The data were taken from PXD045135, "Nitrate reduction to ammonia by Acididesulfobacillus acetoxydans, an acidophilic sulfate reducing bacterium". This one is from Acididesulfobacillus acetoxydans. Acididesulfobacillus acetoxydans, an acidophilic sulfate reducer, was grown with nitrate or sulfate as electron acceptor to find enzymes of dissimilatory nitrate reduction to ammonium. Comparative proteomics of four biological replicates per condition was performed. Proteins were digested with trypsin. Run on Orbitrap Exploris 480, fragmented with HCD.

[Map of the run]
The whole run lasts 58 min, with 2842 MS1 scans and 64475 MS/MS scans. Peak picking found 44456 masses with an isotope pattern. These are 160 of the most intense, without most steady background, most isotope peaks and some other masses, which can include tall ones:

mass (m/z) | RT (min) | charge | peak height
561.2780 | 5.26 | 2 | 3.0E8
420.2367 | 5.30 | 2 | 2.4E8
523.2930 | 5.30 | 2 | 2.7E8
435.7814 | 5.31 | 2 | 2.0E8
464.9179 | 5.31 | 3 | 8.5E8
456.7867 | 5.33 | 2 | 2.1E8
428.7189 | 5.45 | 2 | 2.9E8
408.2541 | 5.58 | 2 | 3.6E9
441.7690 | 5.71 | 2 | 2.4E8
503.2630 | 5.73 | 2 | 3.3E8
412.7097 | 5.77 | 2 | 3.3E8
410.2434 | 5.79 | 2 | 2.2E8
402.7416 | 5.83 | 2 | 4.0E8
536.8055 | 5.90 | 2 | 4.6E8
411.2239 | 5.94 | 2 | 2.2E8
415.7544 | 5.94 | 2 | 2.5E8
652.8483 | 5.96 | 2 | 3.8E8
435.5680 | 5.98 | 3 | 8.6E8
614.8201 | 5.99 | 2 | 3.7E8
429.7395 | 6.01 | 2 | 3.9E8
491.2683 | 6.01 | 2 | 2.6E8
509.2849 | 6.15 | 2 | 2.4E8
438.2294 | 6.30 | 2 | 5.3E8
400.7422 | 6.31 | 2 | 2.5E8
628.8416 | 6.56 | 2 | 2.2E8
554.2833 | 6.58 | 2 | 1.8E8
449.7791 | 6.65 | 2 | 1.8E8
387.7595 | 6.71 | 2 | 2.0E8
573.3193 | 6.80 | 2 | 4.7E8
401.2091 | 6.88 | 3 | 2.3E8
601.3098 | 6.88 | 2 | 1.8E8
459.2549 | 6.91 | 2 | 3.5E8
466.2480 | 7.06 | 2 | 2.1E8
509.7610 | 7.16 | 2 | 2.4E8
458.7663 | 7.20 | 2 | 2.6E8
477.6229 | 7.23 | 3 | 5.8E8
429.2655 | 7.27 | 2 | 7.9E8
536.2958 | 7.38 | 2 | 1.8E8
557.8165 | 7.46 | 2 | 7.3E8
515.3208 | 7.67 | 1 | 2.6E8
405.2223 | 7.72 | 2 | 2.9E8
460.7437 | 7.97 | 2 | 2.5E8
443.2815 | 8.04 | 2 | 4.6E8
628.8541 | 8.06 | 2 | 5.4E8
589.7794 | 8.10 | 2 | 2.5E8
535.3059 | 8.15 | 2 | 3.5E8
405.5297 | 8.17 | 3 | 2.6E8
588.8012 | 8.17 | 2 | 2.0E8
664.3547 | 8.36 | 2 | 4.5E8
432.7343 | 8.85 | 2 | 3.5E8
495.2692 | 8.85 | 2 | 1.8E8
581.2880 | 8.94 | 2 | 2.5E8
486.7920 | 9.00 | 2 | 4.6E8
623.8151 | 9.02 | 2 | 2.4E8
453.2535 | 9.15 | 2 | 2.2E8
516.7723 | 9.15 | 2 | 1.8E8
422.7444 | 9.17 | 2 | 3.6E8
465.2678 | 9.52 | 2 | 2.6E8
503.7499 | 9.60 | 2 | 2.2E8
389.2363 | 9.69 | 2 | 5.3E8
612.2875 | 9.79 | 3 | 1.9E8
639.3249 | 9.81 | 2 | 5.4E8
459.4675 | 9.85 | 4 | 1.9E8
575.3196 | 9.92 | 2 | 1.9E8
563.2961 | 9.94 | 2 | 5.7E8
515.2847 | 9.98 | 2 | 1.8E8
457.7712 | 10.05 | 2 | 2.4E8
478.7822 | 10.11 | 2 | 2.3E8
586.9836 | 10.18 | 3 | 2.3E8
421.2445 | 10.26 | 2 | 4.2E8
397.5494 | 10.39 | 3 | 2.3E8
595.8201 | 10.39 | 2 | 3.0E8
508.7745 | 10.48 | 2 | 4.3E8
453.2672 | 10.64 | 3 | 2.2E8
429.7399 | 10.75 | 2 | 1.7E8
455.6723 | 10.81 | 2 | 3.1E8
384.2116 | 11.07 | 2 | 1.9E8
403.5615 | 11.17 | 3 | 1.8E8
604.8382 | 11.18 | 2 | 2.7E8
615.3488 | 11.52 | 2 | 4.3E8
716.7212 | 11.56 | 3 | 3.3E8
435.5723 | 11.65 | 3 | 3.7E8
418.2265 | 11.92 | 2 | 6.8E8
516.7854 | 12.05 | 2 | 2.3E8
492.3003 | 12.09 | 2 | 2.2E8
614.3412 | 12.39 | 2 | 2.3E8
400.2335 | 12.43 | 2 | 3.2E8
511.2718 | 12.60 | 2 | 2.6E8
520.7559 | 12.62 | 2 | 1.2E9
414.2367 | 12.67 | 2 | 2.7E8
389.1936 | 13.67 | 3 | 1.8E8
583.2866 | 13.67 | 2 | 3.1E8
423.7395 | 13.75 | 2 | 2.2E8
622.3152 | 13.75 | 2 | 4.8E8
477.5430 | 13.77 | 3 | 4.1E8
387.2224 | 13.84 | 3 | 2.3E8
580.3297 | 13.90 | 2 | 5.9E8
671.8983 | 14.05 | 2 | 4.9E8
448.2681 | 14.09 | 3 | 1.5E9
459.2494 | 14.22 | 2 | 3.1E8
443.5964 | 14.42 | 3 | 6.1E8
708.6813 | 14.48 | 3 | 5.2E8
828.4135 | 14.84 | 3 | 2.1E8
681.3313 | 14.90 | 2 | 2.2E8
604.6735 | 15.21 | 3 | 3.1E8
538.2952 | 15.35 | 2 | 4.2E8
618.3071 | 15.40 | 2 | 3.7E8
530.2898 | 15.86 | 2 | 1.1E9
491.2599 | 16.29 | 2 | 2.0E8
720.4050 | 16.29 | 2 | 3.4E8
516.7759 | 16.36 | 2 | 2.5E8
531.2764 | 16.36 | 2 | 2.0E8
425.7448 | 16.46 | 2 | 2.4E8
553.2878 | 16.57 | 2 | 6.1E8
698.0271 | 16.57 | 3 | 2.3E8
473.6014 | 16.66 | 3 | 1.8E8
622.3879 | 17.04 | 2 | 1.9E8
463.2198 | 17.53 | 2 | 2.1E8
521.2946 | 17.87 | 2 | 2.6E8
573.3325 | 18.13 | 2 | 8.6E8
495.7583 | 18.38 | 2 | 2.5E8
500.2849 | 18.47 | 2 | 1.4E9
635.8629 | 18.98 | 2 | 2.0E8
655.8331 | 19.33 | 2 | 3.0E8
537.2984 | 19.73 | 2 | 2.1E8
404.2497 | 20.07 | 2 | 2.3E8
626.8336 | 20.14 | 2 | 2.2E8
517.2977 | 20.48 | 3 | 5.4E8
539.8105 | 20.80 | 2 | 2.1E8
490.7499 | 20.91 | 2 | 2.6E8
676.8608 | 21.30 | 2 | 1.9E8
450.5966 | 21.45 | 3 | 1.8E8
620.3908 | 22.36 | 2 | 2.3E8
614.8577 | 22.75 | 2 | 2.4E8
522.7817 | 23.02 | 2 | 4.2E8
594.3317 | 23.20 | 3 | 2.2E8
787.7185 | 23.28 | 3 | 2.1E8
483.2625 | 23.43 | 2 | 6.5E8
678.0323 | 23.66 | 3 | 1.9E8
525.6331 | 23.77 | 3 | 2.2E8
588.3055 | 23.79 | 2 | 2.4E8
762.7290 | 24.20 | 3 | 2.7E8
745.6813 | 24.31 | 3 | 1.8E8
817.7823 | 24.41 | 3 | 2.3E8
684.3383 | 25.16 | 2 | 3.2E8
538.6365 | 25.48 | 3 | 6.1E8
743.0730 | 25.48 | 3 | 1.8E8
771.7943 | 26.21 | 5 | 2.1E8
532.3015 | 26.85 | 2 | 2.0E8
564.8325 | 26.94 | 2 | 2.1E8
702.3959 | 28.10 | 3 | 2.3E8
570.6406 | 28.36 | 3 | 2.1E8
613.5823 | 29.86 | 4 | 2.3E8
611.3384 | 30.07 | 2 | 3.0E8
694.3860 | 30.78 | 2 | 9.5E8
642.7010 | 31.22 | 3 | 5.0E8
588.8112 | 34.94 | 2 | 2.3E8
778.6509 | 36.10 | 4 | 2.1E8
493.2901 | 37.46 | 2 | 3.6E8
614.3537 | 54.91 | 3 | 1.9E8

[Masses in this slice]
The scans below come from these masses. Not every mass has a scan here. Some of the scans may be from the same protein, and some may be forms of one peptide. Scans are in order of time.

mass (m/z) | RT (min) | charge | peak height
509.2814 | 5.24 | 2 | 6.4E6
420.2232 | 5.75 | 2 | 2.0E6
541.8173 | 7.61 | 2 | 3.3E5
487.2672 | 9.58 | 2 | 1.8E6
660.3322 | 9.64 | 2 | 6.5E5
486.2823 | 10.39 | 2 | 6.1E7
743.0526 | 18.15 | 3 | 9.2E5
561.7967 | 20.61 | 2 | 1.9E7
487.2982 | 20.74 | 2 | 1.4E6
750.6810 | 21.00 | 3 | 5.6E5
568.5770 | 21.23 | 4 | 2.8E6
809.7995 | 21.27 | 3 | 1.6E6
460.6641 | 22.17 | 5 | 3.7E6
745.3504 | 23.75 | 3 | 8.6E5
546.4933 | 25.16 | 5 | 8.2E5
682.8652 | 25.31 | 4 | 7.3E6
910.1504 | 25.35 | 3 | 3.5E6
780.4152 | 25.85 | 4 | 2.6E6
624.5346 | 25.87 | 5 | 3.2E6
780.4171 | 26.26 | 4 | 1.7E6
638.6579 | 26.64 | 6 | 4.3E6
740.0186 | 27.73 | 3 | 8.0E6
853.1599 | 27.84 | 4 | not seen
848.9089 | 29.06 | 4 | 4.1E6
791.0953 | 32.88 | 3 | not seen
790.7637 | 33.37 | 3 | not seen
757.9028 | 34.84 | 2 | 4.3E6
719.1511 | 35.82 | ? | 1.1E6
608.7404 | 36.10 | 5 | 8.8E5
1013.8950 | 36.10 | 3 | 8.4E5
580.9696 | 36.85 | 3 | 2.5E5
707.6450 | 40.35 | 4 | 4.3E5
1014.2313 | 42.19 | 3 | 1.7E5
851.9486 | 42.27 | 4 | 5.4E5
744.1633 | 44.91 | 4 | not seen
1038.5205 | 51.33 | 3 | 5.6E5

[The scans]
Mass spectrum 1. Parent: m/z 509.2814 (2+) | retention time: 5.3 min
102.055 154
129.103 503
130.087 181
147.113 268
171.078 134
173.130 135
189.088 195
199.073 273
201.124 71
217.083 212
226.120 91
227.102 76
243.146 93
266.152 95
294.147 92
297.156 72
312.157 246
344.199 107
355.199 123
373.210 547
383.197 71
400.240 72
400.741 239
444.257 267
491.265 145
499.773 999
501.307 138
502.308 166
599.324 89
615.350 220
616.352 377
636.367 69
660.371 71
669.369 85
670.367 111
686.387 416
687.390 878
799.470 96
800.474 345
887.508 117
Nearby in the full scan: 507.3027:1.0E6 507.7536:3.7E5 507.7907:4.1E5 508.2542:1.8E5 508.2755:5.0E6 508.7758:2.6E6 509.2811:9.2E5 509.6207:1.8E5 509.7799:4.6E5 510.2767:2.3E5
Best hit: MKQAVANGAK (tentative)
From: Formate dehydrogenase (DEACI_0613, A0A8S0WMR2), if the peptide is right
Peak annotations: {"y1": 147.113, "y1-H2O": 129.103, "y1-NH3": 130.087, "y2-NH3": 201.124}

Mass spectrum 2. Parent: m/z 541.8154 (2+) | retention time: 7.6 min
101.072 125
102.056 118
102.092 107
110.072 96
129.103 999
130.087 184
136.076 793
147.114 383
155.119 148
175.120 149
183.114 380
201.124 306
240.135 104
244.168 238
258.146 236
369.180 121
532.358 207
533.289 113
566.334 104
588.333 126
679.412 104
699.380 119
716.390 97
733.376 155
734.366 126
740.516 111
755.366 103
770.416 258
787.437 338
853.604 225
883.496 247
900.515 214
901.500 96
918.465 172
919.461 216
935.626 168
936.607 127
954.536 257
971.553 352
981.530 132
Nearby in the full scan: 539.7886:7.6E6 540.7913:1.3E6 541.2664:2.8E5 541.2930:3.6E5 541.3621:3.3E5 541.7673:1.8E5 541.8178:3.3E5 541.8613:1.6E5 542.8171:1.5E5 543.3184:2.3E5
Best hit: unknown

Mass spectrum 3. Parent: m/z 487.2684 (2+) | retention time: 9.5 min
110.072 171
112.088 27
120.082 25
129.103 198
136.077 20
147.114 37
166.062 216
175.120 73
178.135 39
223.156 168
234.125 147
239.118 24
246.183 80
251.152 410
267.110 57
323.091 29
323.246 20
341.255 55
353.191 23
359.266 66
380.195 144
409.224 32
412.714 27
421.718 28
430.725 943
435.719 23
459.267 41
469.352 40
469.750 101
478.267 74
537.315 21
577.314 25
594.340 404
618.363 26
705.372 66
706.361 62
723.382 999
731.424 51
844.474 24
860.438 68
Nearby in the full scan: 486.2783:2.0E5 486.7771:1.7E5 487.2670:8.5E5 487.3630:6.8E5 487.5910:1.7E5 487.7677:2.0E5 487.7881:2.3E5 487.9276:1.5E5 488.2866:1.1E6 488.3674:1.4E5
Best hit: LHEGKFSR (firm)
From: Formate dehydrogenase (DEACI_0613, A0A8S0WMR2)
Peak annotations: {"y1": 175.120, "y3": 409.224, "y4": 537.315, "y5": 594.340, "y6": 723.382, "y7": 860.438, "y7²⁺": 430.725, "b2": 251.152, "b3": 380.195, "y5-NH3": 577.314, "y6-H2O": 705.372, "y6-NH3": 706.361, "y6-H2O²⁺": 353.191, "y7-H2O²⁺": 421.718, "a2": 223.156, "precursor-H2O²⁺": 478.267, "internal-HE": 267.110, "Imm-H": 110.072, "Imm-R-NH3": 112.088, "Imm-F": 120.082}

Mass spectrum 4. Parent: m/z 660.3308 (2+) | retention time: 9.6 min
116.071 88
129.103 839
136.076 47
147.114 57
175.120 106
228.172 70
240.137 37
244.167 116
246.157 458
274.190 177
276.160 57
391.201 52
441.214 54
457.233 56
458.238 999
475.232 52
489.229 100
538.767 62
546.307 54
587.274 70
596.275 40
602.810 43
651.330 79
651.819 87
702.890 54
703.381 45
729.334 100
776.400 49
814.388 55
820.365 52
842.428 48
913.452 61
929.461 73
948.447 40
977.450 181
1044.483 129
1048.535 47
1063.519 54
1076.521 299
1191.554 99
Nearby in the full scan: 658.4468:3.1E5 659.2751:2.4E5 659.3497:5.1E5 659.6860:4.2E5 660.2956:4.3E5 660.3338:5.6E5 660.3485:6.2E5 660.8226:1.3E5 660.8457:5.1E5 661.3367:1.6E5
Best hit: KFDSIGQHMEK (firm)
From: LarA-like N-terminal domain-containing protein (DEACI_0069, A0A8S0XB46)
Peak annotations: {"y1": 147.114, "y2": 276.160, "y6": 729.334, "y7": 842.428, "y8": 929.461, "y10": 1191.554, "y10²⁺": 596.275, "b3": 391.201, "b7": 776.400, "b8": 913.452, "b8²⁺": 457.233, "b9": 1044.483, "b10²⁺": 587.274, "y1-H2O": 129.103, "precursor-H2O²⁺": 651.330, "precursor-NH3²⁺": 651.819}

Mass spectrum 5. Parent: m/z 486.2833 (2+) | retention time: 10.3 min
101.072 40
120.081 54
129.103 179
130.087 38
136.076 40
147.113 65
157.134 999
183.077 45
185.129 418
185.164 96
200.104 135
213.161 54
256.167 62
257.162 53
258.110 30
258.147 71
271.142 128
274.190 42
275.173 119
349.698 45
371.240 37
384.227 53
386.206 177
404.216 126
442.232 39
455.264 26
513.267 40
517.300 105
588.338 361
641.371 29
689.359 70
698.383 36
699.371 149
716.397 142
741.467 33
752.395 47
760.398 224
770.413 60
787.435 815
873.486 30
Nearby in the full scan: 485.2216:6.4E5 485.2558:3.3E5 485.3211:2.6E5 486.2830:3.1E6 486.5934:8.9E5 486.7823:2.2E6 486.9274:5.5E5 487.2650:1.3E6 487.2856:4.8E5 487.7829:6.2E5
Best hit: AIAQAIEQK (firm)
From: Pterin binding enzyme (DEACI_0769, A0A8S0Y358)
Peak annotations: {"y1": 147.113, "y2": 275.173, "y3": 404.216, "y4": 517.300, "y5": 588.338, "y6": 716.397, "y7": 787.435, "b2": 185.129, "b3": 256.167, "b4": 384.227, "b5": 455.264, "y1-H2O": 129.103, "y1-NH3": 130.087, "y2-H2O": 257.162, "y2-NH3": 258.147, "y3-H2O": 386.206, "y6-H2O": 698.383, "y6-NH3": 699.371, "y6-H2O²⁺": 349.698, "y7-NH3": 770.413, "a2": 157.134, "internal-AQ": 200.104, "internal-EQ": 258.110, "internal-AQA": 271.142, "internal-QAIE": 442.232, "Imm-Q": 101.072}

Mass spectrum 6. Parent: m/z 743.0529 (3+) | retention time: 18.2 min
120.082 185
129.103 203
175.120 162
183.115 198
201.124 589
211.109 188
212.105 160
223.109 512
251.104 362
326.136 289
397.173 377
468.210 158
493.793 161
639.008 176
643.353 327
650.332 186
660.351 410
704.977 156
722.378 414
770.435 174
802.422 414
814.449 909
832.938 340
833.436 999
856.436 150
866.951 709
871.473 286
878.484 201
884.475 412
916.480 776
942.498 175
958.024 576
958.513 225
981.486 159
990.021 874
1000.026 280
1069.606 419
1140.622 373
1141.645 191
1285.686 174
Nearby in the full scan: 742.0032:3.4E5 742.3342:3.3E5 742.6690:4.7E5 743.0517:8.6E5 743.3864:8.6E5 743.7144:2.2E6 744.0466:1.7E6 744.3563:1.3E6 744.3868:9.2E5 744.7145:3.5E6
Best hit: EVDAANPNYLAGPNTPNKITK (good)
From: Penicillin-binding protein 1A (DEACI_2858, A0A8S0Y3L3)
Peak annotations: {"y10": 1069.606, "y11": 1140.622, "y15²⁺": 814.449, "y16²⁺": 871.473, "y18²⁺": 942.498, "y19²⁺": 1000.026, "y1-H2O": 129.103, "b2-H2O": 211.109, "b3-H2O": 326.136, "b4-H2O": 397.173, "b5-H2O": 468.210, "b19-H2O²⁺": 981.486, "a2": 201.124}

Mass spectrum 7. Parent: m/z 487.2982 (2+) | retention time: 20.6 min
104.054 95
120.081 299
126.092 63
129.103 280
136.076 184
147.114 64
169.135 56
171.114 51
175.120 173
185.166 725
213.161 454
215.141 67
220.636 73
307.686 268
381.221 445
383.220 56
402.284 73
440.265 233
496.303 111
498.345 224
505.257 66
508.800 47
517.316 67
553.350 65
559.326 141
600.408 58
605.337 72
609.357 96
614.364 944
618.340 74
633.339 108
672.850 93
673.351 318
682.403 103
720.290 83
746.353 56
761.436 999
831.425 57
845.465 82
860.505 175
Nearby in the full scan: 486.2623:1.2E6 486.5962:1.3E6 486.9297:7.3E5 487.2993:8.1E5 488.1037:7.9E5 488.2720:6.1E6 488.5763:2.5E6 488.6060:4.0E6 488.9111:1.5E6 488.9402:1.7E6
Best hit: IVFPDRVK (firm)
From: LarA-like N-terminal domain-containing protein (DEACI_0069, A0A8S0XB46)
Peak annotations: {"y1": 147.114, "y3": 402.284, "y4": 517.316, "y5": 614.364, "y5²⁺": 307.686, "y6": 761.436, "y6²⁺": 381.221, "y7": 860.505, "b2": 213.161, "y1-H2O": 129.103, "a2": 185.166, "Imm-F": 120.081}

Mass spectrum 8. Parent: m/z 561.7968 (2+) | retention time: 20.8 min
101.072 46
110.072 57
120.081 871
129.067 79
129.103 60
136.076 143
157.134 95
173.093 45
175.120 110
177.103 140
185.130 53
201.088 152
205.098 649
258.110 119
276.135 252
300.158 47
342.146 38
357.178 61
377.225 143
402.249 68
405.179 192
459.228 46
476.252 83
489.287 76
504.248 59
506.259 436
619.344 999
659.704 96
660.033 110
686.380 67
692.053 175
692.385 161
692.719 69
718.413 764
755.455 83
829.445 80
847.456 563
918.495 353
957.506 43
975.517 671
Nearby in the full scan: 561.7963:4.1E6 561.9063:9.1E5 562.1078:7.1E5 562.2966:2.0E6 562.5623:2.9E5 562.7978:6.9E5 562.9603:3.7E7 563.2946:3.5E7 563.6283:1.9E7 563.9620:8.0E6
Best hit: FGAEVLETTR (firm)
From: Pterin binding enzyme (DEACI_0769, A0A8S0Y358)
Peak annotations: {"y1": 175.120, "y4": 506.259, "y5": 619.344, "y6": 718.413, "y7": 847.456, "y8": 918.495, "y9": 975.517, "b2": 205.098, "b3": 276.135, "b4": 405.179, "b5": 504.248, "y7-H2O": 829.445, "y9-H2O": 957.506, "a2": 177.103, "a5": 476.252, "internal-GA-CO": 101.072, "internal-GA": 129.067, "internal-AE-CO": 173.093, "internal-AE": 201.088, "internal-GAE": 258.110, "internal-AEV": 300.158, "internal-GAEV": 357.178, "Imm-F": 120.081}

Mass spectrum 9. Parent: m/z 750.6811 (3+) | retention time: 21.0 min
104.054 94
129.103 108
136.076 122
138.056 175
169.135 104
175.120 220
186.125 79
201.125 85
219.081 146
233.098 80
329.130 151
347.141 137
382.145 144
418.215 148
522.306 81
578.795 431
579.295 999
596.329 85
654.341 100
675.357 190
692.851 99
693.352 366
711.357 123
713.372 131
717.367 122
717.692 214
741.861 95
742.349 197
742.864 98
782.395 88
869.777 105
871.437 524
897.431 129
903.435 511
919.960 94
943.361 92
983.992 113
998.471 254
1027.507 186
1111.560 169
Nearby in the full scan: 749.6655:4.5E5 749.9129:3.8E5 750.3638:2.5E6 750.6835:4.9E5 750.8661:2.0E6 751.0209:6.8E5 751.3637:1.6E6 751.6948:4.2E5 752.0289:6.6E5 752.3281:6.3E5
Best hit: AM[Oxidation]YIM[Oxidation]GEDPVLTDADANHVR (firm)
From: Formate dehydrogenase (DEACI_0613, A0A8S0WMR2)
Peak annotations: {"y1": 175.120, "y5": 596.329, "y6": 711.357, "y7": 782.395, "y9": 998.471, "y10": 1111.560, "y12²⁺": 654.341, "b2": 219.081, "b3": 382.145, "b8": 943.361, "y6-H2O": 693.352, "Imm-M": 104.054, "Imm-Y": 136.076}

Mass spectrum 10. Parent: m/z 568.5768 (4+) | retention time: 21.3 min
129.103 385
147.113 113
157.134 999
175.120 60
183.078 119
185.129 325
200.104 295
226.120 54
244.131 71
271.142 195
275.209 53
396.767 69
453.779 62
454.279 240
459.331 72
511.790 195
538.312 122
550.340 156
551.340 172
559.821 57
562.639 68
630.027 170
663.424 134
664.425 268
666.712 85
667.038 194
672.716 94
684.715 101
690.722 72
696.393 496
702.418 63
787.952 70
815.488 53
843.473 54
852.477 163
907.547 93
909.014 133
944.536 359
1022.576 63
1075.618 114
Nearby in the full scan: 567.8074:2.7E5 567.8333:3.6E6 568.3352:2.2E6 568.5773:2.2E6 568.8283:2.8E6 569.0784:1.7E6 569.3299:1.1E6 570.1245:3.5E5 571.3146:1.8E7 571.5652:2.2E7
Best hit: no confident match

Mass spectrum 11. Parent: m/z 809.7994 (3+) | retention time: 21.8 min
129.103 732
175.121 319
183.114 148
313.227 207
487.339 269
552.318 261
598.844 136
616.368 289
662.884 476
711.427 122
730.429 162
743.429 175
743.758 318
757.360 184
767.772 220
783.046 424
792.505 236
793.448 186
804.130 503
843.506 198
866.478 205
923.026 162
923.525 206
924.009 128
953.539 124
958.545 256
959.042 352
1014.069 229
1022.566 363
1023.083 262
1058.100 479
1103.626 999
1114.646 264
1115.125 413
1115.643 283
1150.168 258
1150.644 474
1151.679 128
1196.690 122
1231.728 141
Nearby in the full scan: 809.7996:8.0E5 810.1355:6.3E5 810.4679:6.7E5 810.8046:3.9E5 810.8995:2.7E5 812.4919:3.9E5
Best hit: KAIAQAIEQKDKPYLQDLAKR (firm)
From: Pterin binding enzyme (DEACI_0769, A0A8S0Y358)
Peak annotations: {"y1": 175.121, "y4": 487.339, "y6": 730.429, "y7": 843.506, "y9": 1103.626, "y9²⁺": 552.318, "y10": 1231.728, "y10²⁺": 616.368, "y14²⁺": 866.478, "y15²⁺": 923.026, "y16²⁺": 958.545, "y17²⁺": 1022.566, "y18²⁺": 1058.100, "y19²⁺": 1114.646, "y19³⁺": 743.429, "y20²⁺": 1150.168, "b3": 313.227, "b9": 953.539, "b11": 1196.690, "b11²⁺": 598.844, "b12²⁺": 662.884, "b13²⁺": 711.427, "y13-NH3²⁺": 793.448, "y17-NH3²⁺": 1014.069, "b2-NH3": 183.114, "precursor-NH3³⁺": 804.130, "y19³⁺+i": 743.758, "y15²⁺+i": 923.525, "y16²⁺+i": 959.042}

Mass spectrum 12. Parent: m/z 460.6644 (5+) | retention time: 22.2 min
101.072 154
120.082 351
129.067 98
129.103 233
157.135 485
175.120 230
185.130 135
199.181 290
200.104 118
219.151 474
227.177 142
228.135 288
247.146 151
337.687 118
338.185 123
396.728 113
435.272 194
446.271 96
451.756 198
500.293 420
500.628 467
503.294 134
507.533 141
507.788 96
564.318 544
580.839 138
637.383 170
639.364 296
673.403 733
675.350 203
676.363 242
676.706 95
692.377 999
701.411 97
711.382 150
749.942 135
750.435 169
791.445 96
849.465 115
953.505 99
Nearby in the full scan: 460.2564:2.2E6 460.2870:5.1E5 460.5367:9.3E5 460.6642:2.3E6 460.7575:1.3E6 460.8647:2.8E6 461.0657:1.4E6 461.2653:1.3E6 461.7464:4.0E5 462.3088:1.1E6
Best hit: AIAQAIEQKDKPYLQDLAKR (tentative)
From: Pterin binding enzyme (DEACI_0769, A0A8S0Y358), if the peptide is right
Peak annotations: {"y1": 175.120, "y16³⁺": 639.364, "b2": 185.130, "b15²⁺": 849.465, "a2": 157.135, "Imm-Q": 101.072}

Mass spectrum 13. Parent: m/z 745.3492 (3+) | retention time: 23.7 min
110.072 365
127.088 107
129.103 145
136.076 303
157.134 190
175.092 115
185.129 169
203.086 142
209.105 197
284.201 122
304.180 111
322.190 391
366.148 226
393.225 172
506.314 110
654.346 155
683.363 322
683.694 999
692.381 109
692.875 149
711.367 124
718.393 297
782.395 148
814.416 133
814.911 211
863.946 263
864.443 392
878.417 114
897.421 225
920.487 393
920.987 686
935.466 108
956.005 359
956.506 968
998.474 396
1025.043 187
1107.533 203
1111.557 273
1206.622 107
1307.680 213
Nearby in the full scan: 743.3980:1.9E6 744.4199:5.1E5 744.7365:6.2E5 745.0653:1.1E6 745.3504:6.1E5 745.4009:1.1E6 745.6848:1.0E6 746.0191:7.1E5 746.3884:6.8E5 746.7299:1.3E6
Against scan 9, this peptide measures about 16.00 Da lighter. The peaks in common include scan 9's y6, y7, y9, y10 and y12²⁺. Shifted by that mass: scan 9's b2 to 203.086, b3 to 366.148.
Best hit: AMYIM[Oxidation]GEDPVLTDADANHVR (good)
From: Formate dehydrogenase (DEACI_0613, A0A8S0WMR2)
Peak annotations: {"y6": 711.367, "y7": 782.395, "y8": 897.421, "y9": 998.474, "y10": 1111.557, "y12": 1307.680, "y12²⁺": 654.346, "y16²⁺": 878.417, "b2": 203.086, "b3": 366.148, "a2": 175.092, "Imm-H": 110.072, "Imm-Y": 136.076}

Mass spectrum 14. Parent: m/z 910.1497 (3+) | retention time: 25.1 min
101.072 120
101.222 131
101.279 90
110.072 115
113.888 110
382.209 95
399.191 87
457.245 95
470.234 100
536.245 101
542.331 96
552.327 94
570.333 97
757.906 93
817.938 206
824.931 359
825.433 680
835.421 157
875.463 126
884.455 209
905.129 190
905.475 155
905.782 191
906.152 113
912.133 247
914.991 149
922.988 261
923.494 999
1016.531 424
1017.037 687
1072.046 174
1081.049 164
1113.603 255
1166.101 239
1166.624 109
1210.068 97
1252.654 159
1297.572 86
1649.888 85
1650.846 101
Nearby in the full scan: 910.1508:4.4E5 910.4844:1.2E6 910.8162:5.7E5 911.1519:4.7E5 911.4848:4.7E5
Best hit: LGTQGLQWPVPTAEHPGTKFLHEGK (good)
From: Formate dehydrogenase (DEACI_0613, A0A8S0WMR2)
Peak annotations: {"y4": 470.234, "y10": 1113.603, "y15²⁺": 824.931, "y17²⁺": 922.988, "b5": 457.245, "b6": 570.333, "b8": 884.455, "b4-H2O": 382.209, "a6": 542.331, "Imm-Q": 101.072, "Imm-H": 110.072, "y15²⁺+i": 825.433}

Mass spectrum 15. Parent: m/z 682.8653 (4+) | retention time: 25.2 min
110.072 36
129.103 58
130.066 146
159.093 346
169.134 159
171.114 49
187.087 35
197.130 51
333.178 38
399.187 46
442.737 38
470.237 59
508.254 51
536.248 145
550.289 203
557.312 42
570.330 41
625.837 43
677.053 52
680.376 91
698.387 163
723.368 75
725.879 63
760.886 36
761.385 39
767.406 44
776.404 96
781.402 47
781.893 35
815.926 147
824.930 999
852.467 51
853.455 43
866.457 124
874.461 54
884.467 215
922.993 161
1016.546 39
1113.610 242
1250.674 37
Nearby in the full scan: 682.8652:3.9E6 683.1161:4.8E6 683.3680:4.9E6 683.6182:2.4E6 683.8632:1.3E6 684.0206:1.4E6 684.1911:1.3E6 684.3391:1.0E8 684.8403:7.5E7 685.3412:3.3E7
The same neutral mass as scan 14, in a different charge state and at about the same time. The peaks in common include scan 14's b6, b8, y4, y10, y15²⁺ and y17²⁺.
Best hit: LGTQGLQWPVPTAEHPGTKFLHEGK (firm)
From: Formate dehydrogenase (DEACI_0613, A0A8S0WMR2)
Peak annotations: {"y3": 333.178, "y4": 470.237, "y10": 1113.610, "y10²⁺": 557.312, "y11": 1250.674, "y11²⁺": 625.837, "y13²⁺": 725.879, "y14²⁺": 776.404, "y15²⁺": 824.930, "y15³⁺": 550.289, "y16²⁺": 874.461, "y17²⁺": 922.993, "y23³⁺": 853.455, "b2": 171.114, "b6": 570.330, "b7": 698.387, "b8": 884.467, "y1-H2O": 129.103, "y15-H2O²⁺": 815.926, "b7-H2O": 680.376, "b8-H2O": 866.457, "internal-PV-CO": 169.134, "internal-PV": 197.130, "internal-PTAE": 399.187, "internal-PTAEH": 536.248, "Imm-H": 110.072, "Imm-W": 159.093}

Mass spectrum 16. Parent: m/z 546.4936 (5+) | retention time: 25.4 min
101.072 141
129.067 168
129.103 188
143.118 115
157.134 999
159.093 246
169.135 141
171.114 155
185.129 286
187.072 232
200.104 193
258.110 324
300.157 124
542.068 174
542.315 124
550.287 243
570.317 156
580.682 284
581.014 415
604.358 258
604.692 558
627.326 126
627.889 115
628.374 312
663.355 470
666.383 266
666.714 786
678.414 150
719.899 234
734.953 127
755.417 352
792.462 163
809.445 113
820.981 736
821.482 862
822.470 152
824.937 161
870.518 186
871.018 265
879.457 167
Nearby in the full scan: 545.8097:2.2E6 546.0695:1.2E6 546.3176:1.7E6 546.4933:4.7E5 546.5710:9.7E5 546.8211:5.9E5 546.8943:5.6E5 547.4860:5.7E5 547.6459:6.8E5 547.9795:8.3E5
The same neutral mass as scan 15, at another charge and at about the same time. Recurring here: that scan's b2, b6, y15²⁺ and y15³⁺.
Best hit: LGTQGLQWPVPTAEHPGTKFLHEGK (tentative)
From: Formate dehydrogenase (DEACI_0613, A0A8S0WMR2), if the peptide is right
Peak annotations: {"y15²⁺": 824.937, "y15³⁺": 550.287, "b2": 171.114, "b6": 570.317, "y1-H2O": 129.103, "a2": 143.118, "Imm-Q": 101.072, "Imm-W": 159.093}

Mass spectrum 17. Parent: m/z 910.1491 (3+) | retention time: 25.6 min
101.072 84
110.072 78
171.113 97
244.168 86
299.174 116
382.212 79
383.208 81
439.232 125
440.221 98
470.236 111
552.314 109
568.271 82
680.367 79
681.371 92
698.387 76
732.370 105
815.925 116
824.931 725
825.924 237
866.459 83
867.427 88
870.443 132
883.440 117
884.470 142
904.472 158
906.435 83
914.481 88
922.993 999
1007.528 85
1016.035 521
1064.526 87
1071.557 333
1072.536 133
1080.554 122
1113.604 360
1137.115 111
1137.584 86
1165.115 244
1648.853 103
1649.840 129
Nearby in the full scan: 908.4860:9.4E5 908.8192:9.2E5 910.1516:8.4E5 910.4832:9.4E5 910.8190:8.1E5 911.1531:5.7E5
Same precursor as scan 14. Shared peaks include scan 14's b8, y4, y10, y15²⁺ and y17²⁺.
Best hit: LGTQGLQWPVPTAEHPGTKFLHEGK (good)
From: Formate dehydrogenase (DEACI_0613, A0A8S0WMR2)
Peak annotations: {"y4": 470.236, "y10": 1113.604, "y15": 1648.853, "y15²⁺": 824.931, "y17²⁺": 922.993, "y18²⁺": 1016.035, "y21²⁺": 1165.115, "b2": 171.113, "b7": 698.387, "b8": 884.470, "y15-H2O²⁺": 815.925, "y17-NH3²⁺": 914.481, "y18-NH3²⁺": 1007.528, "y19-NH3²⁺": 1071.557, "b4-H2O": 382.212, "b5-H2O": 439.232, "b5-NH3": 440.221, "b6-H2O": 552.314, "b8-H2O": 866.459, "a3": 244.168, "precursor-NH3³⁺": 904.472, "internal-QGL": 299.174, "internal-WPV": 383.208, "Imm-Q": 101.072, "Imm-H": 110.072}

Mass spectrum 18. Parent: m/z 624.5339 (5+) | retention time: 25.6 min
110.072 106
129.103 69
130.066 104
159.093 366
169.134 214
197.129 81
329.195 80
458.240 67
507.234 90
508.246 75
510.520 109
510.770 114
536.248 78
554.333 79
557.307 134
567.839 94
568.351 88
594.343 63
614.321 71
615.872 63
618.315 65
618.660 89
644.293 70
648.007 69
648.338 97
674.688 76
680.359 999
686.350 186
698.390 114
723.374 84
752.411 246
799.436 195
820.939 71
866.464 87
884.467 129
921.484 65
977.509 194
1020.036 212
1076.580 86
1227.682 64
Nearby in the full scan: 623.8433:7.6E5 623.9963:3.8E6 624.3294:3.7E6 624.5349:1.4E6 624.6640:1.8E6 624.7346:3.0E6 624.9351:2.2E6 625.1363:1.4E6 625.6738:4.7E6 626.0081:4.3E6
Compared with scan 15, this peptide measures about 390.20 Da heavier. Shared peaks include that scan's b7 and b8. Shifted by that mass, divided by the ion's charge: scan 15's y3 to 723.374 (y6 here), y10²⁺ to 752.411 (y13²⁺ here), y11²⁺ to 820.939 (y14²⁺ here), y15²⁺ to 1020.036 (y18²⁺ here), y15³⁺ to 680.359 (y18³⁺ here).
Best hit: LGTQGLQWPVPTAEHPGTKFLHEGKFSR (good)
From: Formate dehydrogenase (DEACI_0613, A0A8S0WMR2)
Peak annotations: {"y5": 594.343, "y6": 723.374, "y13²⁺": 752.411, "y14²⁺": 820.939, "y16³⁺": 614.321, "y17³⁺": 648.007, "y18²⁺": 1020.036, "y18³⁺": 680.359, "b7": 698.390, "b8": 884.467, "b22³⁺": 799.436, "b8-H2O": 866.464, "internal-PV-CO": 169.134, "internal-PV": 197.129, "internal-PTAEH": 536.248, "Imm-H": 110.072, "Imm-W": 159.093, "y17³⁺+i": 648.338}

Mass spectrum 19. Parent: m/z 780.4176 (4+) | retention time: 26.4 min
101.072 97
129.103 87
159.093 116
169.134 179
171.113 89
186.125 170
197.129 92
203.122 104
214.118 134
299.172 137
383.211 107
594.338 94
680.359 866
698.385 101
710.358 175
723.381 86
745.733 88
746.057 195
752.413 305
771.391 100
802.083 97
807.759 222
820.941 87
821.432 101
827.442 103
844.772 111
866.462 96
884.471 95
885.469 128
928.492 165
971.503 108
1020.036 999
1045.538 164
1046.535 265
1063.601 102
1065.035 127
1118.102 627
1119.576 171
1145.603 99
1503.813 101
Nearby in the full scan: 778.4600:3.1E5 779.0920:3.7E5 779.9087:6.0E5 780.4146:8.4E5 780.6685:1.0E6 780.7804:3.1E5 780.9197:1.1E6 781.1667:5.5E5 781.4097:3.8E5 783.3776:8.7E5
The same neutral mass as scan 18, at another charge. Shared peaks include that scan's b7, b8, y5, y6, y13²⁺, y14²⁺, y18²⁺ and y18³⁺.
Best hit: LGTQGLQWPVPTAEHPGTKFLHEGKFSR (good)
From: Formate dehydrogenase (DEACI_0613, A0A8S0WMR2)
Peak annotations: {"y5": 594.338, "y6": 723.381, "y13": 1503.813, "y13²⁺": 752.413, "y14²⁺": 820.941, "y17²⁺": 971.503, "y18²⁺": 1020.036, "y18³⁺": 680.359, "y20²⁺": 1118.102, "y20³⁺": 745.733, "y21³⁺": 807.759, "b2": 171.113, "b7": 698.385, "b8": 884.471, "b17²⁺": 885.469, "b8-H2O": 866.462, "b20-NH3²⁺": 1065.035, "internal-PV-CO": 169.134, "internal-GK": 186.125, "internal-PV": 197.129, "internal-QGL": 299.172, "internal-WPV": 383.211, "Imm-Q": 101.072, "Imm-W": 159.093}

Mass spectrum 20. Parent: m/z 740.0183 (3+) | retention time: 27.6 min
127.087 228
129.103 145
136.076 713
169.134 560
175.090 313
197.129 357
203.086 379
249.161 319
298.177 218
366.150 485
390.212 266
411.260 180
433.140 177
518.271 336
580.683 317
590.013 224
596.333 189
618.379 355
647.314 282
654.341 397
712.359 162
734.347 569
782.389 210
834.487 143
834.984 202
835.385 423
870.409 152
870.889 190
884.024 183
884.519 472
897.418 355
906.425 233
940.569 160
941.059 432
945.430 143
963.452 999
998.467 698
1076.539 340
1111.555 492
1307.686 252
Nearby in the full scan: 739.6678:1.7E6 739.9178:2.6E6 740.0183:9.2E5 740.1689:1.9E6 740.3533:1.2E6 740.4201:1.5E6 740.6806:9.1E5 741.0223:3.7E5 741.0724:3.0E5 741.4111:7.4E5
Against scan 13, this peptide measures about 15.99 Da lighter. The peaks in common include scan 13's b2, b3, y7, y8, y9, y10, y12 and y12²⁺. Moved by the same mass, divided by the ion's charge: scan 13's y16²⁺ to 870.409.
Best hit: AMYIMGEDPVLTDADANHVR (good)
From: Formate dehydrogenase (DEACI_0613, A0A8S0WMR2)
Peak annotations: {"y5": 596.333, "y7": 782.389, "y8": 897.418, "y9": 998.467, "y10": 1111.555, "y12": 1307.686, "y12²⁺": 654.341, "y16²⁺": 870.409, "b2": 203.086, "b3": 366.150, "a2": 175.090, "precursor-NH3³⁺": 734.347, "internal-MGED": 433.140, "Imm-Y": 136.076}
Likely co-fragmented peptide: PVTLVKERFPSKVGEVILGATSEQGGTR/4 at m/z 739.67, with b2 197.129, b3 298.177, y4 390.212, b4 411.260, y5 518.271, y6 647.314, y10 963.452, y11 1076.539

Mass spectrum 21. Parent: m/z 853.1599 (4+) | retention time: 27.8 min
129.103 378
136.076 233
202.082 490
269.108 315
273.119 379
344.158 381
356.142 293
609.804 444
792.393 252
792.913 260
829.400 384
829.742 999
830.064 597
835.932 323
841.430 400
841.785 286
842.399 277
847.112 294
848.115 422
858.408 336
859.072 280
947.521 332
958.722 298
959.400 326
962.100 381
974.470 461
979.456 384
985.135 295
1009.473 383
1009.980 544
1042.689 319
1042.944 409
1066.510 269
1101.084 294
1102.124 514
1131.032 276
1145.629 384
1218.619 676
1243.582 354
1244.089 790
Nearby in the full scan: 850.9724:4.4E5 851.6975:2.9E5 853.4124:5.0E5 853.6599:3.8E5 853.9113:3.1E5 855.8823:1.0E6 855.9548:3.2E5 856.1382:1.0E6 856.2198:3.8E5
Best hit: NSAALESYSPEELAEM[Oxidation]SPQ[Deamidated]DAERLGIKDGER (tentative); alternatively NSAALESYSPEELAEM[Oxidation]SPQDAERLGIKDGER selected as M+1 (speculative)
The 1 Da shift has two readings: isotope or deamidation.
From: Formate dehydrogenase (DEACI_0613, A0A8S0WMR2), if the peptide is right
Peak annotations, taking the likeliest candidate: {"y14²⁺": 792.913, "y17²⁺": 974.470, "y18²⁺": 1009.980, "y19²⁺": 1066.510, "y20²⁺": 1131.032, "y22²⁺": 1244.089, "y22³⁺": 829.742, "y26³⁺": 985.135, "b2": 202.082, "b3": 273.119, "b4": 344.158, "Imm-Y": 136.076}

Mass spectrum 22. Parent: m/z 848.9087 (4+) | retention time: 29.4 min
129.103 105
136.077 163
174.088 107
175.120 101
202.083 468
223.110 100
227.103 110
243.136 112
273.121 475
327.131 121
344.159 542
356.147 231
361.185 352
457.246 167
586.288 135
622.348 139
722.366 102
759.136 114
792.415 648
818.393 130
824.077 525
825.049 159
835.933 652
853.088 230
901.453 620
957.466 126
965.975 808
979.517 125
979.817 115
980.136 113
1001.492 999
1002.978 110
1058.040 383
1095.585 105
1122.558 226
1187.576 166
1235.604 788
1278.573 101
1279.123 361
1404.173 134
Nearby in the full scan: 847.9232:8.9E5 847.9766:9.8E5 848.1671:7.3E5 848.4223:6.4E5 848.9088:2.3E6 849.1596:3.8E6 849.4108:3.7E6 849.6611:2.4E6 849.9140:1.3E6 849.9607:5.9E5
Best hit: NSAALESYSPEELAEMSPQDAERLGIKDGER (firm)
From: Formate dehydrogenase (DEACI_0613, A0A8S0WMR2)
Peak annotations: {"y1": 175.120, "y3": 361.185, "y11²⁺": 622.348, "y14²⁺": 792.415, "y15²⁺": 835.933, "y16²⁺": 901.453, "y17²⁺": 965.975, "y18²⁺": 1001.492, "y19²⁺": 1058.040, "y20²⁺": 1122.558, "y22²⁺": 1235.604, "y22³⁺": 824.077, "y23²⁺": 1279.123, "y23³⁺": 853.088, "y25²⁺": 1404.173, "b2": 202.083, "b3": 273.121, "b4": 344.159, "b5": 457.246, "b6": 586.288, "y17-NH3²⁺": 957.466, "b4-NH3": 327.131, "a2": 174.088, "internal-PE": 227.103, "internal-LE": 243.136, "internal-PEE": 356.147, "Imm-Y": 136.077}

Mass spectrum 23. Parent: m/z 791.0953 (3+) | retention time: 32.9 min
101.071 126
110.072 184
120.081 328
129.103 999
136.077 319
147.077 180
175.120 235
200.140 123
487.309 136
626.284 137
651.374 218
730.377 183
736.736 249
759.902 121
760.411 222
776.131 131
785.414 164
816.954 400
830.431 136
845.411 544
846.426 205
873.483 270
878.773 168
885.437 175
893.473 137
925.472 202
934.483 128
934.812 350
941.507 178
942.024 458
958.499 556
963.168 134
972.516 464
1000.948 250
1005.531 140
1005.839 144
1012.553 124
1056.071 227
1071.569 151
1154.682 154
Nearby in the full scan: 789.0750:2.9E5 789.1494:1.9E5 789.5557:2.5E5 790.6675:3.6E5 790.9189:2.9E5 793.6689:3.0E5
Best hit: YPEVHIISGLSN[Deamidated]VSFGLPERR (tentative)
From: Pterin binding enzyme (DEACI_0769, A0A8S0Y358), if the peptide is right
Peak annotations: {"y1": 175.120, "y14²⁺": 760.411, "y15²⁺": 816.954, "y16²⁺": 873.483, "y17²⁺": 942.024, "y19²⁺": 1056.071, "y20³⁺": 736.736, "b5": 626.284, "precursor-NH3³⁺": 785.414, "Imm-H": 110.072, "Imm-F": 120.081, "Imm-Y": 136.077}

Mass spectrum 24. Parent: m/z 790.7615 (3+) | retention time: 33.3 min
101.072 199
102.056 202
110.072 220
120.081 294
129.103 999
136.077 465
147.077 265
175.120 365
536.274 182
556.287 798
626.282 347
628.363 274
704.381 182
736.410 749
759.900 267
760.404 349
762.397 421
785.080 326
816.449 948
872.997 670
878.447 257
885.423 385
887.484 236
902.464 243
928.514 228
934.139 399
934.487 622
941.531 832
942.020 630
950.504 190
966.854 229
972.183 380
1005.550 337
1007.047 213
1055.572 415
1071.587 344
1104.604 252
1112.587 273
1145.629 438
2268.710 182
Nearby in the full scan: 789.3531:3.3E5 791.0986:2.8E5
Best hit: YPEVHIISGLSNVSFGLPERR (good)
From: Pterin binding enzyme (DEACI_0769, A0A8S0Y358)
Peak annotations: {"y1": 175.120, "y14²⁺": 759.900, "y15²⁺": 816.449, "y16²⁺": 872.997, "y17²⁺": 941.531, "y19²⁺": 1055.572, "b5": 626.282, "precursor-NH3³⁺": 785.080, "Imm-E": 102.056, "Imm-H": 110.072, "Imm-F": 120.081, "Imm-Y": 136.077, "y14²⁺+i": 760.404}

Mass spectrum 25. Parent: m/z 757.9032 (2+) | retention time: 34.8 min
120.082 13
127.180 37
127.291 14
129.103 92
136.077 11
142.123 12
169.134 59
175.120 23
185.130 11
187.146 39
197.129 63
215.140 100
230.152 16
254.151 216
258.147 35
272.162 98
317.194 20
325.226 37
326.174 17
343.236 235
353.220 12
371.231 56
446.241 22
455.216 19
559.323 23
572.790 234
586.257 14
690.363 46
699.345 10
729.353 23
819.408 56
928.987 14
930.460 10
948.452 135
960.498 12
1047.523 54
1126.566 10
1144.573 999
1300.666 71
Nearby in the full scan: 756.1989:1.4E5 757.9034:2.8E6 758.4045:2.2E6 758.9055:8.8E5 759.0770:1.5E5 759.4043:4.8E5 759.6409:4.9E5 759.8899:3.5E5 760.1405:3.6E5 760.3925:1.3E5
Best hit: LTGVPVEEMLEAAR (firm)
From: Formate dehydrogenase (DEACI_0613, A0A8S0WMR2)
Peak annotations: {"y1": 175.120, "y3": 317.194, "y4": 446.241, "y5": 559.323, "y6": 690.363, "y7": 819.408, "y8": 948.452, "y9": 1047.523, "y10": 1144.573, "y10²⁺": 572.790, "y12": 1300.666, "b2": 215.140, "b3": 272.162, "b4": 371.231, "y10-H2O": 1126.566, "b2-H2O": 197.129, "b3-H2O": 254.151, "b4-H2O": 353.220, "a2": 187.146, "a4": 343.236, "internal-TGV": 258.147, "internal-PVE": 326.174, "internal-PVEE": 455.216, "internal-PVEEM": 586.257, "internal-PVEEML": 699.345}

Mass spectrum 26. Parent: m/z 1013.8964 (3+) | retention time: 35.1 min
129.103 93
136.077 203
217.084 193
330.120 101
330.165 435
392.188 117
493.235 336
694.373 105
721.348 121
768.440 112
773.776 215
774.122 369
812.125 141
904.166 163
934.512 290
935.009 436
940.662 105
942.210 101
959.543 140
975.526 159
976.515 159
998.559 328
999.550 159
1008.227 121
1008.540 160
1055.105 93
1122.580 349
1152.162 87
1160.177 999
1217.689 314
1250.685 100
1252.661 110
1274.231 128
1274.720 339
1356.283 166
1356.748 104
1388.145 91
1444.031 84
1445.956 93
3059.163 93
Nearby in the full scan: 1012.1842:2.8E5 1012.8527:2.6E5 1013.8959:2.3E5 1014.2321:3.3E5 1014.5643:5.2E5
Best hit: TDIYLDPLIKPLGVNHKFGAEVLETTR (good)
From: Pterin binding enzyme (DEACI_0769, A0A8S0Y358)
Peak annotations: {"y9": 975.526, "y10": 1122.580, "y11": 1250.685, "y12²⁺": 694.373, "y17²⁺": 934.512, "y18²⁺": 998.559, "y19²⁺": 1055.105, "y21²⁺": 1160.177, "y22²⁺": 1217.689, "y23²⁺": 1274.231, "b2": 217.084, "b3": 330.165, "b4": 493.235, "b6": 721.348, "b17²⁺": 959.543, "precursor-NH3³⁺": 1008.227, "internal-DIY": 392.188, "Imm-Y": 136.077, "y17²⁺+i": 935.009}

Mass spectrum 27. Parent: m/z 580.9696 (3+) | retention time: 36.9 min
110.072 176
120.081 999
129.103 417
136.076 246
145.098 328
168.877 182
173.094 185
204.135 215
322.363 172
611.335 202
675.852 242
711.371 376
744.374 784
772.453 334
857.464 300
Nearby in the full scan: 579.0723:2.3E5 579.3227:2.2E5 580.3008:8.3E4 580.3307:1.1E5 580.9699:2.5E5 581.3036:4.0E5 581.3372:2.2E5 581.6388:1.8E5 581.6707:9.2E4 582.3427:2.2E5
Best hit: ATFAEALQDAEKYVGK (good)
From: LarA-like N-terminal domain-containing protein (DEACI_0069, A0A8S0XB46)
Peak annotations: {"y2": 204.135, "y11²⁺": 611.335, "y12²⁺": 675.852, "y13²⁺": 711.371, "b2": 173.094, "y1-H2O": 129.103, "a2": 145.098, "Imm-F": 120.081, "Imm-Y": 136.076}

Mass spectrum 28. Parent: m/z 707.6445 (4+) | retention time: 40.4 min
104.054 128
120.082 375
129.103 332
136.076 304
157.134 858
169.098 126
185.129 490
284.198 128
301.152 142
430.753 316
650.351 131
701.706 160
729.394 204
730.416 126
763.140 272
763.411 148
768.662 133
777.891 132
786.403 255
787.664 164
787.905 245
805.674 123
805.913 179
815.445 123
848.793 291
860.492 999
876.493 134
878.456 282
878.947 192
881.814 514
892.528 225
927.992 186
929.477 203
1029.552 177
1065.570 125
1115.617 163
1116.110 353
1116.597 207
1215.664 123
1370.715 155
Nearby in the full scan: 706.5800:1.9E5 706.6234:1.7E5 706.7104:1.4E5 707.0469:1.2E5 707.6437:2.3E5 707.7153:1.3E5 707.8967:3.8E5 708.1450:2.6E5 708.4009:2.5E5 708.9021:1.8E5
Best hit: ALVNSITAEKERWEQVLPLVQEFK (good)
From: Pterin binding enzyme (DEACI_0769, A0A8S0Y358)
Peak annotations: {"y5": 650.351, "y7": 860.492, "y7²⁺": 430.753, "y16²⁺": 1029.552, "y18²⁺": 1115.617, "y20²⁺": 1215.664, "y21³⁺": 848.793, "y22³⁺": 881.814, "b2": 185.129, "b3": 284.198, "b15²⁺": 878.456, "b16²⁺": 927.992, "y1-H2O": 129.103, "b14-NH3²⁺": 805.913, "a2": 157.134, "internal-VNS": 301.152, "Imm-F": 120.082, "y18²⁺+i": 1116.110}

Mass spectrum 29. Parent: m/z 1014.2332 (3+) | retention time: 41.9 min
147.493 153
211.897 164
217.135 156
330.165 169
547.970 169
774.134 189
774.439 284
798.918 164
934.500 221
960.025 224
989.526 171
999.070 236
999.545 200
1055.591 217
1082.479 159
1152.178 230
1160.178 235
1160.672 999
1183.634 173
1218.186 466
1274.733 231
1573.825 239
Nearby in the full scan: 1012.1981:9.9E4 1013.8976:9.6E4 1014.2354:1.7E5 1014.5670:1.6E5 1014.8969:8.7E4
Best hit: TDIYLDPLIKPLGVN[Deamidated]HKFGAEVLETTR (speculative); alternatively TDIYLDPLIKPLGVNHKFGAEVLETTR selected as M+1 (speculative)
The 1 Da shift has two readings: isotope or deamidation.
From: Pterin binding enzyme (DEACI_0769, A0A8S0Y358), if the peptide is right
Peak annotations, taking the likeliest candidate: {"y18²⁺": 999.070, "y19²⁺": 1055.591, "y21²⁺": 1160.672, "y22²⁺": 1218.186, "y23²⁺": 1274.733, "b3": 330.165, "b17²⁺": 960.025}

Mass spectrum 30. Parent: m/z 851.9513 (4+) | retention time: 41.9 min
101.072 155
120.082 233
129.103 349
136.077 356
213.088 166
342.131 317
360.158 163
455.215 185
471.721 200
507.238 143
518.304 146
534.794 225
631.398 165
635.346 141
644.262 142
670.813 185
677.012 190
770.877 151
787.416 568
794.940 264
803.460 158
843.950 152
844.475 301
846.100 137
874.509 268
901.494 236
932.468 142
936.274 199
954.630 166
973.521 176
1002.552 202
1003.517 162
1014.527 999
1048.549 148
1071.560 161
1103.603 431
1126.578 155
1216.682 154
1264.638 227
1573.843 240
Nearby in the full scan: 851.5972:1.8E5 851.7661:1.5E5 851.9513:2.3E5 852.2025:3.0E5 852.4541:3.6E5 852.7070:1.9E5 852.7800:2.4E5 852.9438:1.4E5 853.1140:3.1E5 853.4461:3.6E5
Best hit: GKGLFMPIEYQLPDELPDDEYPLLLGTGRK (good)
From: Formate dehydrogenase (DEACI_0613, A0A8S0WMR2)
Peak annotations: {"y5": 518.304, "y6": 631.398, "y14": 1573.843, "y14²⁺": 787.416, "y15²⁺": 843.950, "y18²⁺": 1014.527, "b8": 844.475, "b9": 973.521, "b11": 1264.638, "y1-H2O": 129.103, "y20-NH3²⁺": 1126.578, "internal-PD": 213.088, "internal-PDE": 342.131, "internal-LPDE": 455.215, "Imm-Q": 101.072, "Imm-F": 120.082, "Imm-Y": 136.077}
Likely co-fragmented peptide: QNGDASAVQAAQQALTQAQAALTTAK/3 at m/z 852.78, with b7 644.262, y8 803.460, y10 1002.552, y11 1103.603

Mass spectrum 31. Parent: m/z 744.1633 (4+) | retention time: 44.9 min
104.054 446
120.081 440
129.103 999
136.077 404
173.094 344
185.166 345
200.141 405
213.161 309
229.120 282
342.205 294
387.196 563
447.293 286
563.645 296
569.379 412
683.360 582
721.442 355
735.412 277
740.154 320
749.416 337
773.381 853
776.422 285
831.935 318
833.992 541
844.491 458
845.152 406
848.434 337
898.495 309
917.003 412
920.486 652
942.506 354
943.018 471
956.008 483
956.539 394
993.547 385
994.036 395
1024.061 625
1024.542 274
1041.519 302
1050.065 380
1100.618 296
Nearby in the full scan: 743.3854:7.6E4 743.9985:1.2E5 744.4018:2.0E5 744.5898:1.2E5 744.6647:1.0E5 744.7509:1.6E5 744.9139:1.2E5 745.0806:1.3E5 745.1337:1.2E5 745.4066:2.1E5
Best hit: TRATFAEALQDAEKYVGKTPNILALPR (tentative)
From: LarA-like N-terminal domain-containing protein (DEACI_0069, A0A8S0XB46), if the peptide is right
Peak annotations: {"y5": 569.379, "y13²⁺": 721.442, "y17²⁺": 943.018, "b8": 848.434, "Imm-F": 120.081, "Imm-Y": 136.077}

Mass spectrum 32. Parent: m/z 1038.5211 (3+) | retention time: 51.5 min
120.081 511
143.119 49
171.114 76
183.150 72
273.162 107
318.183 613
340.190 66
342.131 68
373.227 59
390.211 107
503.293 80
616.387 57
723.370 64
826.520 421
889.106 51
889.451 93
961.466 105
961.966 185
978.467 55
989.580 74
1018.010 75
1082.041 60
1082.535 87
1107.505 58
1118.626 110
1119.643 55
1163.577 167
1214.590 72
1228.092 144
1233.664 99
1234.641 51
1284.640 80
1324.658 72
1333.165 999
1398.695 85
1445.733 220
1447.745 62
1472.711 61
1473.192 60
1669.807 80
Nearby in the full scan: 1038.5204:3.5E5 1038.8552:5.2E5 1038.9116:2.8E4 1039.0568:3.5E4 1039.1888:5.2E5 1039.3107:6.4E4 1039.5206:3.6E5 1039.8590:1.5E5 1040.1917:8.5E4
Best hit: GLFMPIEYQLPDELPDDEYPLLLGTGR with a sodium ion in place of a proton (+21.982 Da) (unlocalised) (good)
From: Formate dehydrogenase (DEACI_0613, A0A8S0WMR2)
Peak annotations: {"y4": 390.211, "y5": 503.293, "y6": 616.387, "y8": 826.520, "y9": 989.580, "y10": 1118.626, "y11": 1233.664, "y13": 1445.733, "y13²⁺": 723.370, "y17²⁺": 961.466, "y18²⁺": 1018.010, "y19²⁺": 1082.041, "y20²⁺": 1163.577, "y21²⁺": 1228.092, "y22²⁺": 1284.640, "y23²⁺": 1333.165, "y24²⁺": 1398.695, "b2": 171.114, "b3": 318.183, "y23-NH3²⁺": 1324.658, "a2": 143.119, "internal-PIE": 340.190, "Imm-F": 120.081, "y17²⁺+i": 961.966, "y19²⁺+i": 1082.535}

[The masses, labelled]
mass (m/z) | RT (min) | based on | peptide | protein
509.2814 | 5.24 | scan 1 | MKQAVANGAK (uncertain) | Formate dehydrogenase (A0A8S0WMR2), if the peptide is right
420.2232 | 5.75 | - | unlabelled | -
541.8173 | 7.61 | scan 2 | unlabelled | -
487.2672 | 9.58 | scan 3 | LHEGKFSR | Formate dehydrogenase (A0A8S0WMR2)
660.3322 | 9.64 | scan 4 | KFDSIGQHMEK | LarA-like N-terminal domain-containing protein (A0A8S0XB46)
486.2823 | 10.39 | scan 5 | AIAQAIEQK | Pterin binding enzyme (A0A8S0Y358)
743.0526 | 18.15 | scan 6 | EVDAANPNYLAGPNTPNKITK | Penicillin-binding protein 1A (A0A8S0Y3L3)
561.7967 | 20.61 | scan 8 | FGAEVLETTR | Pterin binding enzyme (A0A8S0Y358)
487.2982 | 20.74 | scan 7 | IVFPDRVK | LarA-like N-terminal domain-containing protein (A0A8S0XB46)
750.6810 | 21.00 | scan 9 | AM[Oxidation]YIM[Oxidation]GEDPVLTDADANHVR | Formate dehydrogenase (A0A8S0WMR2)
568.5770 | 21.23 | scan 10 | unlabelled | -
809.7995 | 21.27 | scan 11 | KAIAQAIEQKDKPYLQDLAKR | Pterin binding enzyme (A0A8S0Y358)
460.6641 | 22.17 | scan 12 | AIAQAIEQKDKPYLQDLAKR (uncertain) | Pterin binding enzyme (A0A8S0Y358), if the peptide is right
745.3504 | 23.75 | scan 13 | AMYIM[Oxidation]GEDPVLTDADANHVR | Formate dehydrogenase (A0A8S0WMR2)
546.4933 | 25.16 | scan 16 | LGTQGLQWPVPTAEHPGTKFLHEGK (uncertain) | Formate dehydrogenase (A0A8S0WMR2), if the peptide is right
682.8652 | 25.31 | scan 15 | LGTQGLQWPVPTAEHPGTKFLHEGK | Formate dehydrogenase (A0A8S0WMR2)
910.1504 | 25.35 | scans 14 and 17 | LGTQGLQWPVPTAEHPGTKFLHEGK | Formate dehydrogenase (A0A8S0WMR2)
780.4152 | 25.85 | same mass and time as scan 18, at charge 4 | LGTQGLQWPVPTAEHPGTKFLHEGKFSR | Formate dehydrogenase (A0A8S0WMR2)
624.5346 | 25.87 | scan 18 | LGTQGLQWPVPTAEHPGTKFLHEGKFSR | Formate dehydrogenase (A0A8S0WMR2)
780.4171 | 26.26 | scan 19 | LGTQGLQWPVPTAEHPGTKFLHEGKFSR | Formate dehydrogenase (A0A8S0WMR2)
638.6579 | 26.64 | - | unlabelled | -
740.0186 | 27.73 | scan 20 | AMYIMGEDPVLTDADANHVR | Formate dehydrogenase (A0A8S0WMR2)
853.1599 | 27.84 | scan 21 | NSAALESYSPEELAEM[Oxidation]SPQ[Deamidated]DAERLGIKDGER (uncertain) | Formate dehydrogenase (A0A8S0WMR2), if the peptide is right
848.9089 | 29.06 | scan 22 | NSAALESYSPEELAEMSPQDAERLGIKDGER | Formate dehydrogenase (A0A8S0WMR2)
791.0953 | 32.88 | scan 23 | YPEVHIISGLSN[Deamidated]VSFGLPERR (uncertain) | Pterin binding enzyme (A0A8S0Y358), if the peptide is right
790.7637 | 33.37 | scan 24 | YPEVHIISGLSNVSFGLPERR | Pterin binding enzyme (A0A8S0Y358)
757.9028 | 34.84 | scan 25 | LTGVPVEEMLEAAR | Formate dehydrogenase (A0A8S0WMR2)
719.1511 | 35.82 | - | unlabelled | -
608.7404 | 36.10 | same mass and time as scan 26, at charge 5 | TDIYLDPLIKPLGVNHKFGAEVLETTR | Pterin binding enzyme (A0A8S0Y358)
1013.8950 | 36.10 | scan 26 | TDIYLDPLIKPLGVNHKFGAEVLETTR | Pterin binding enzyme (A0A8S0Y358)
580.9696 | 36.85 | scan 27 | ATFAEALQDAEKYVGK | LarA-like N-terminal domain-containing protein (A0A8S0XB46)
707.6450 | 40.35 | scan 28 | ALVNSITAEKERWEQVLPLVQEFK | Pterin binding enzyme (A0A8S0Y358)
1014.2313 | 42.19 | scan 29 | TDIYLDPLIKPLGVN[Deamidated]HKFGAEVLETTR (only a guess) | Pterin binding enzyme (A0A8S0Y358), if the peptide is right
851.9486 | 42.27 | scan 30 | GKGLFMPIEYQLPDELPDDEYPLLLGTGRK | Formate dehydrogenase (A0A8S0WMR2)
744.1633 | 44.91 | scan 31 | TRATFAEALQDAEKYVGKTPNILALPR (uncertain) | LarA-like N-terminal domain-containing protein (A0A8S0XB46), if the peptide is right
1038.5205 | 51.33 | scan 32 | GLFMPIEYQLPDELPDDEYPLLLGTGR, carrying a sodium ion in place of a proton (+21.982 Da) at an undetermined site | Formate dehydrogenase (A0A8S0WMR2)

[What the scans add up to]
- Scans 3, 9, 13, 14, 15, 17, 18, 19, 20, 22, 25, 30 and 32: 8 peptides of Formate dehydrogenase (DEACI_0613, A0A8S0WMR2). These scans cover residues 126-139, 252-271, 375-432 and 442-472 of its 535 residues. Scans 1, 16 and 21 may belong here too.
- Scans 4, 7 and 27: 3 peptides of LarA-like N-terminal domain-containing protein (DEACI_0069, A0A8S0XB46). These scans cover residues 68-75, 232-242 and 439-454 of its 479 residues. Scan 31 may belong here too.
- Scans 5, 8, 11, 24, 26 and 28: 6 peptides of Pterin binding enzyme (DEACI_0769, A0A8S0Y358). These scans cover residues 13-33, 92-115, 154-180 and 186-206 of its 264 residues. Scans 12, 23 and 29 may belong here too.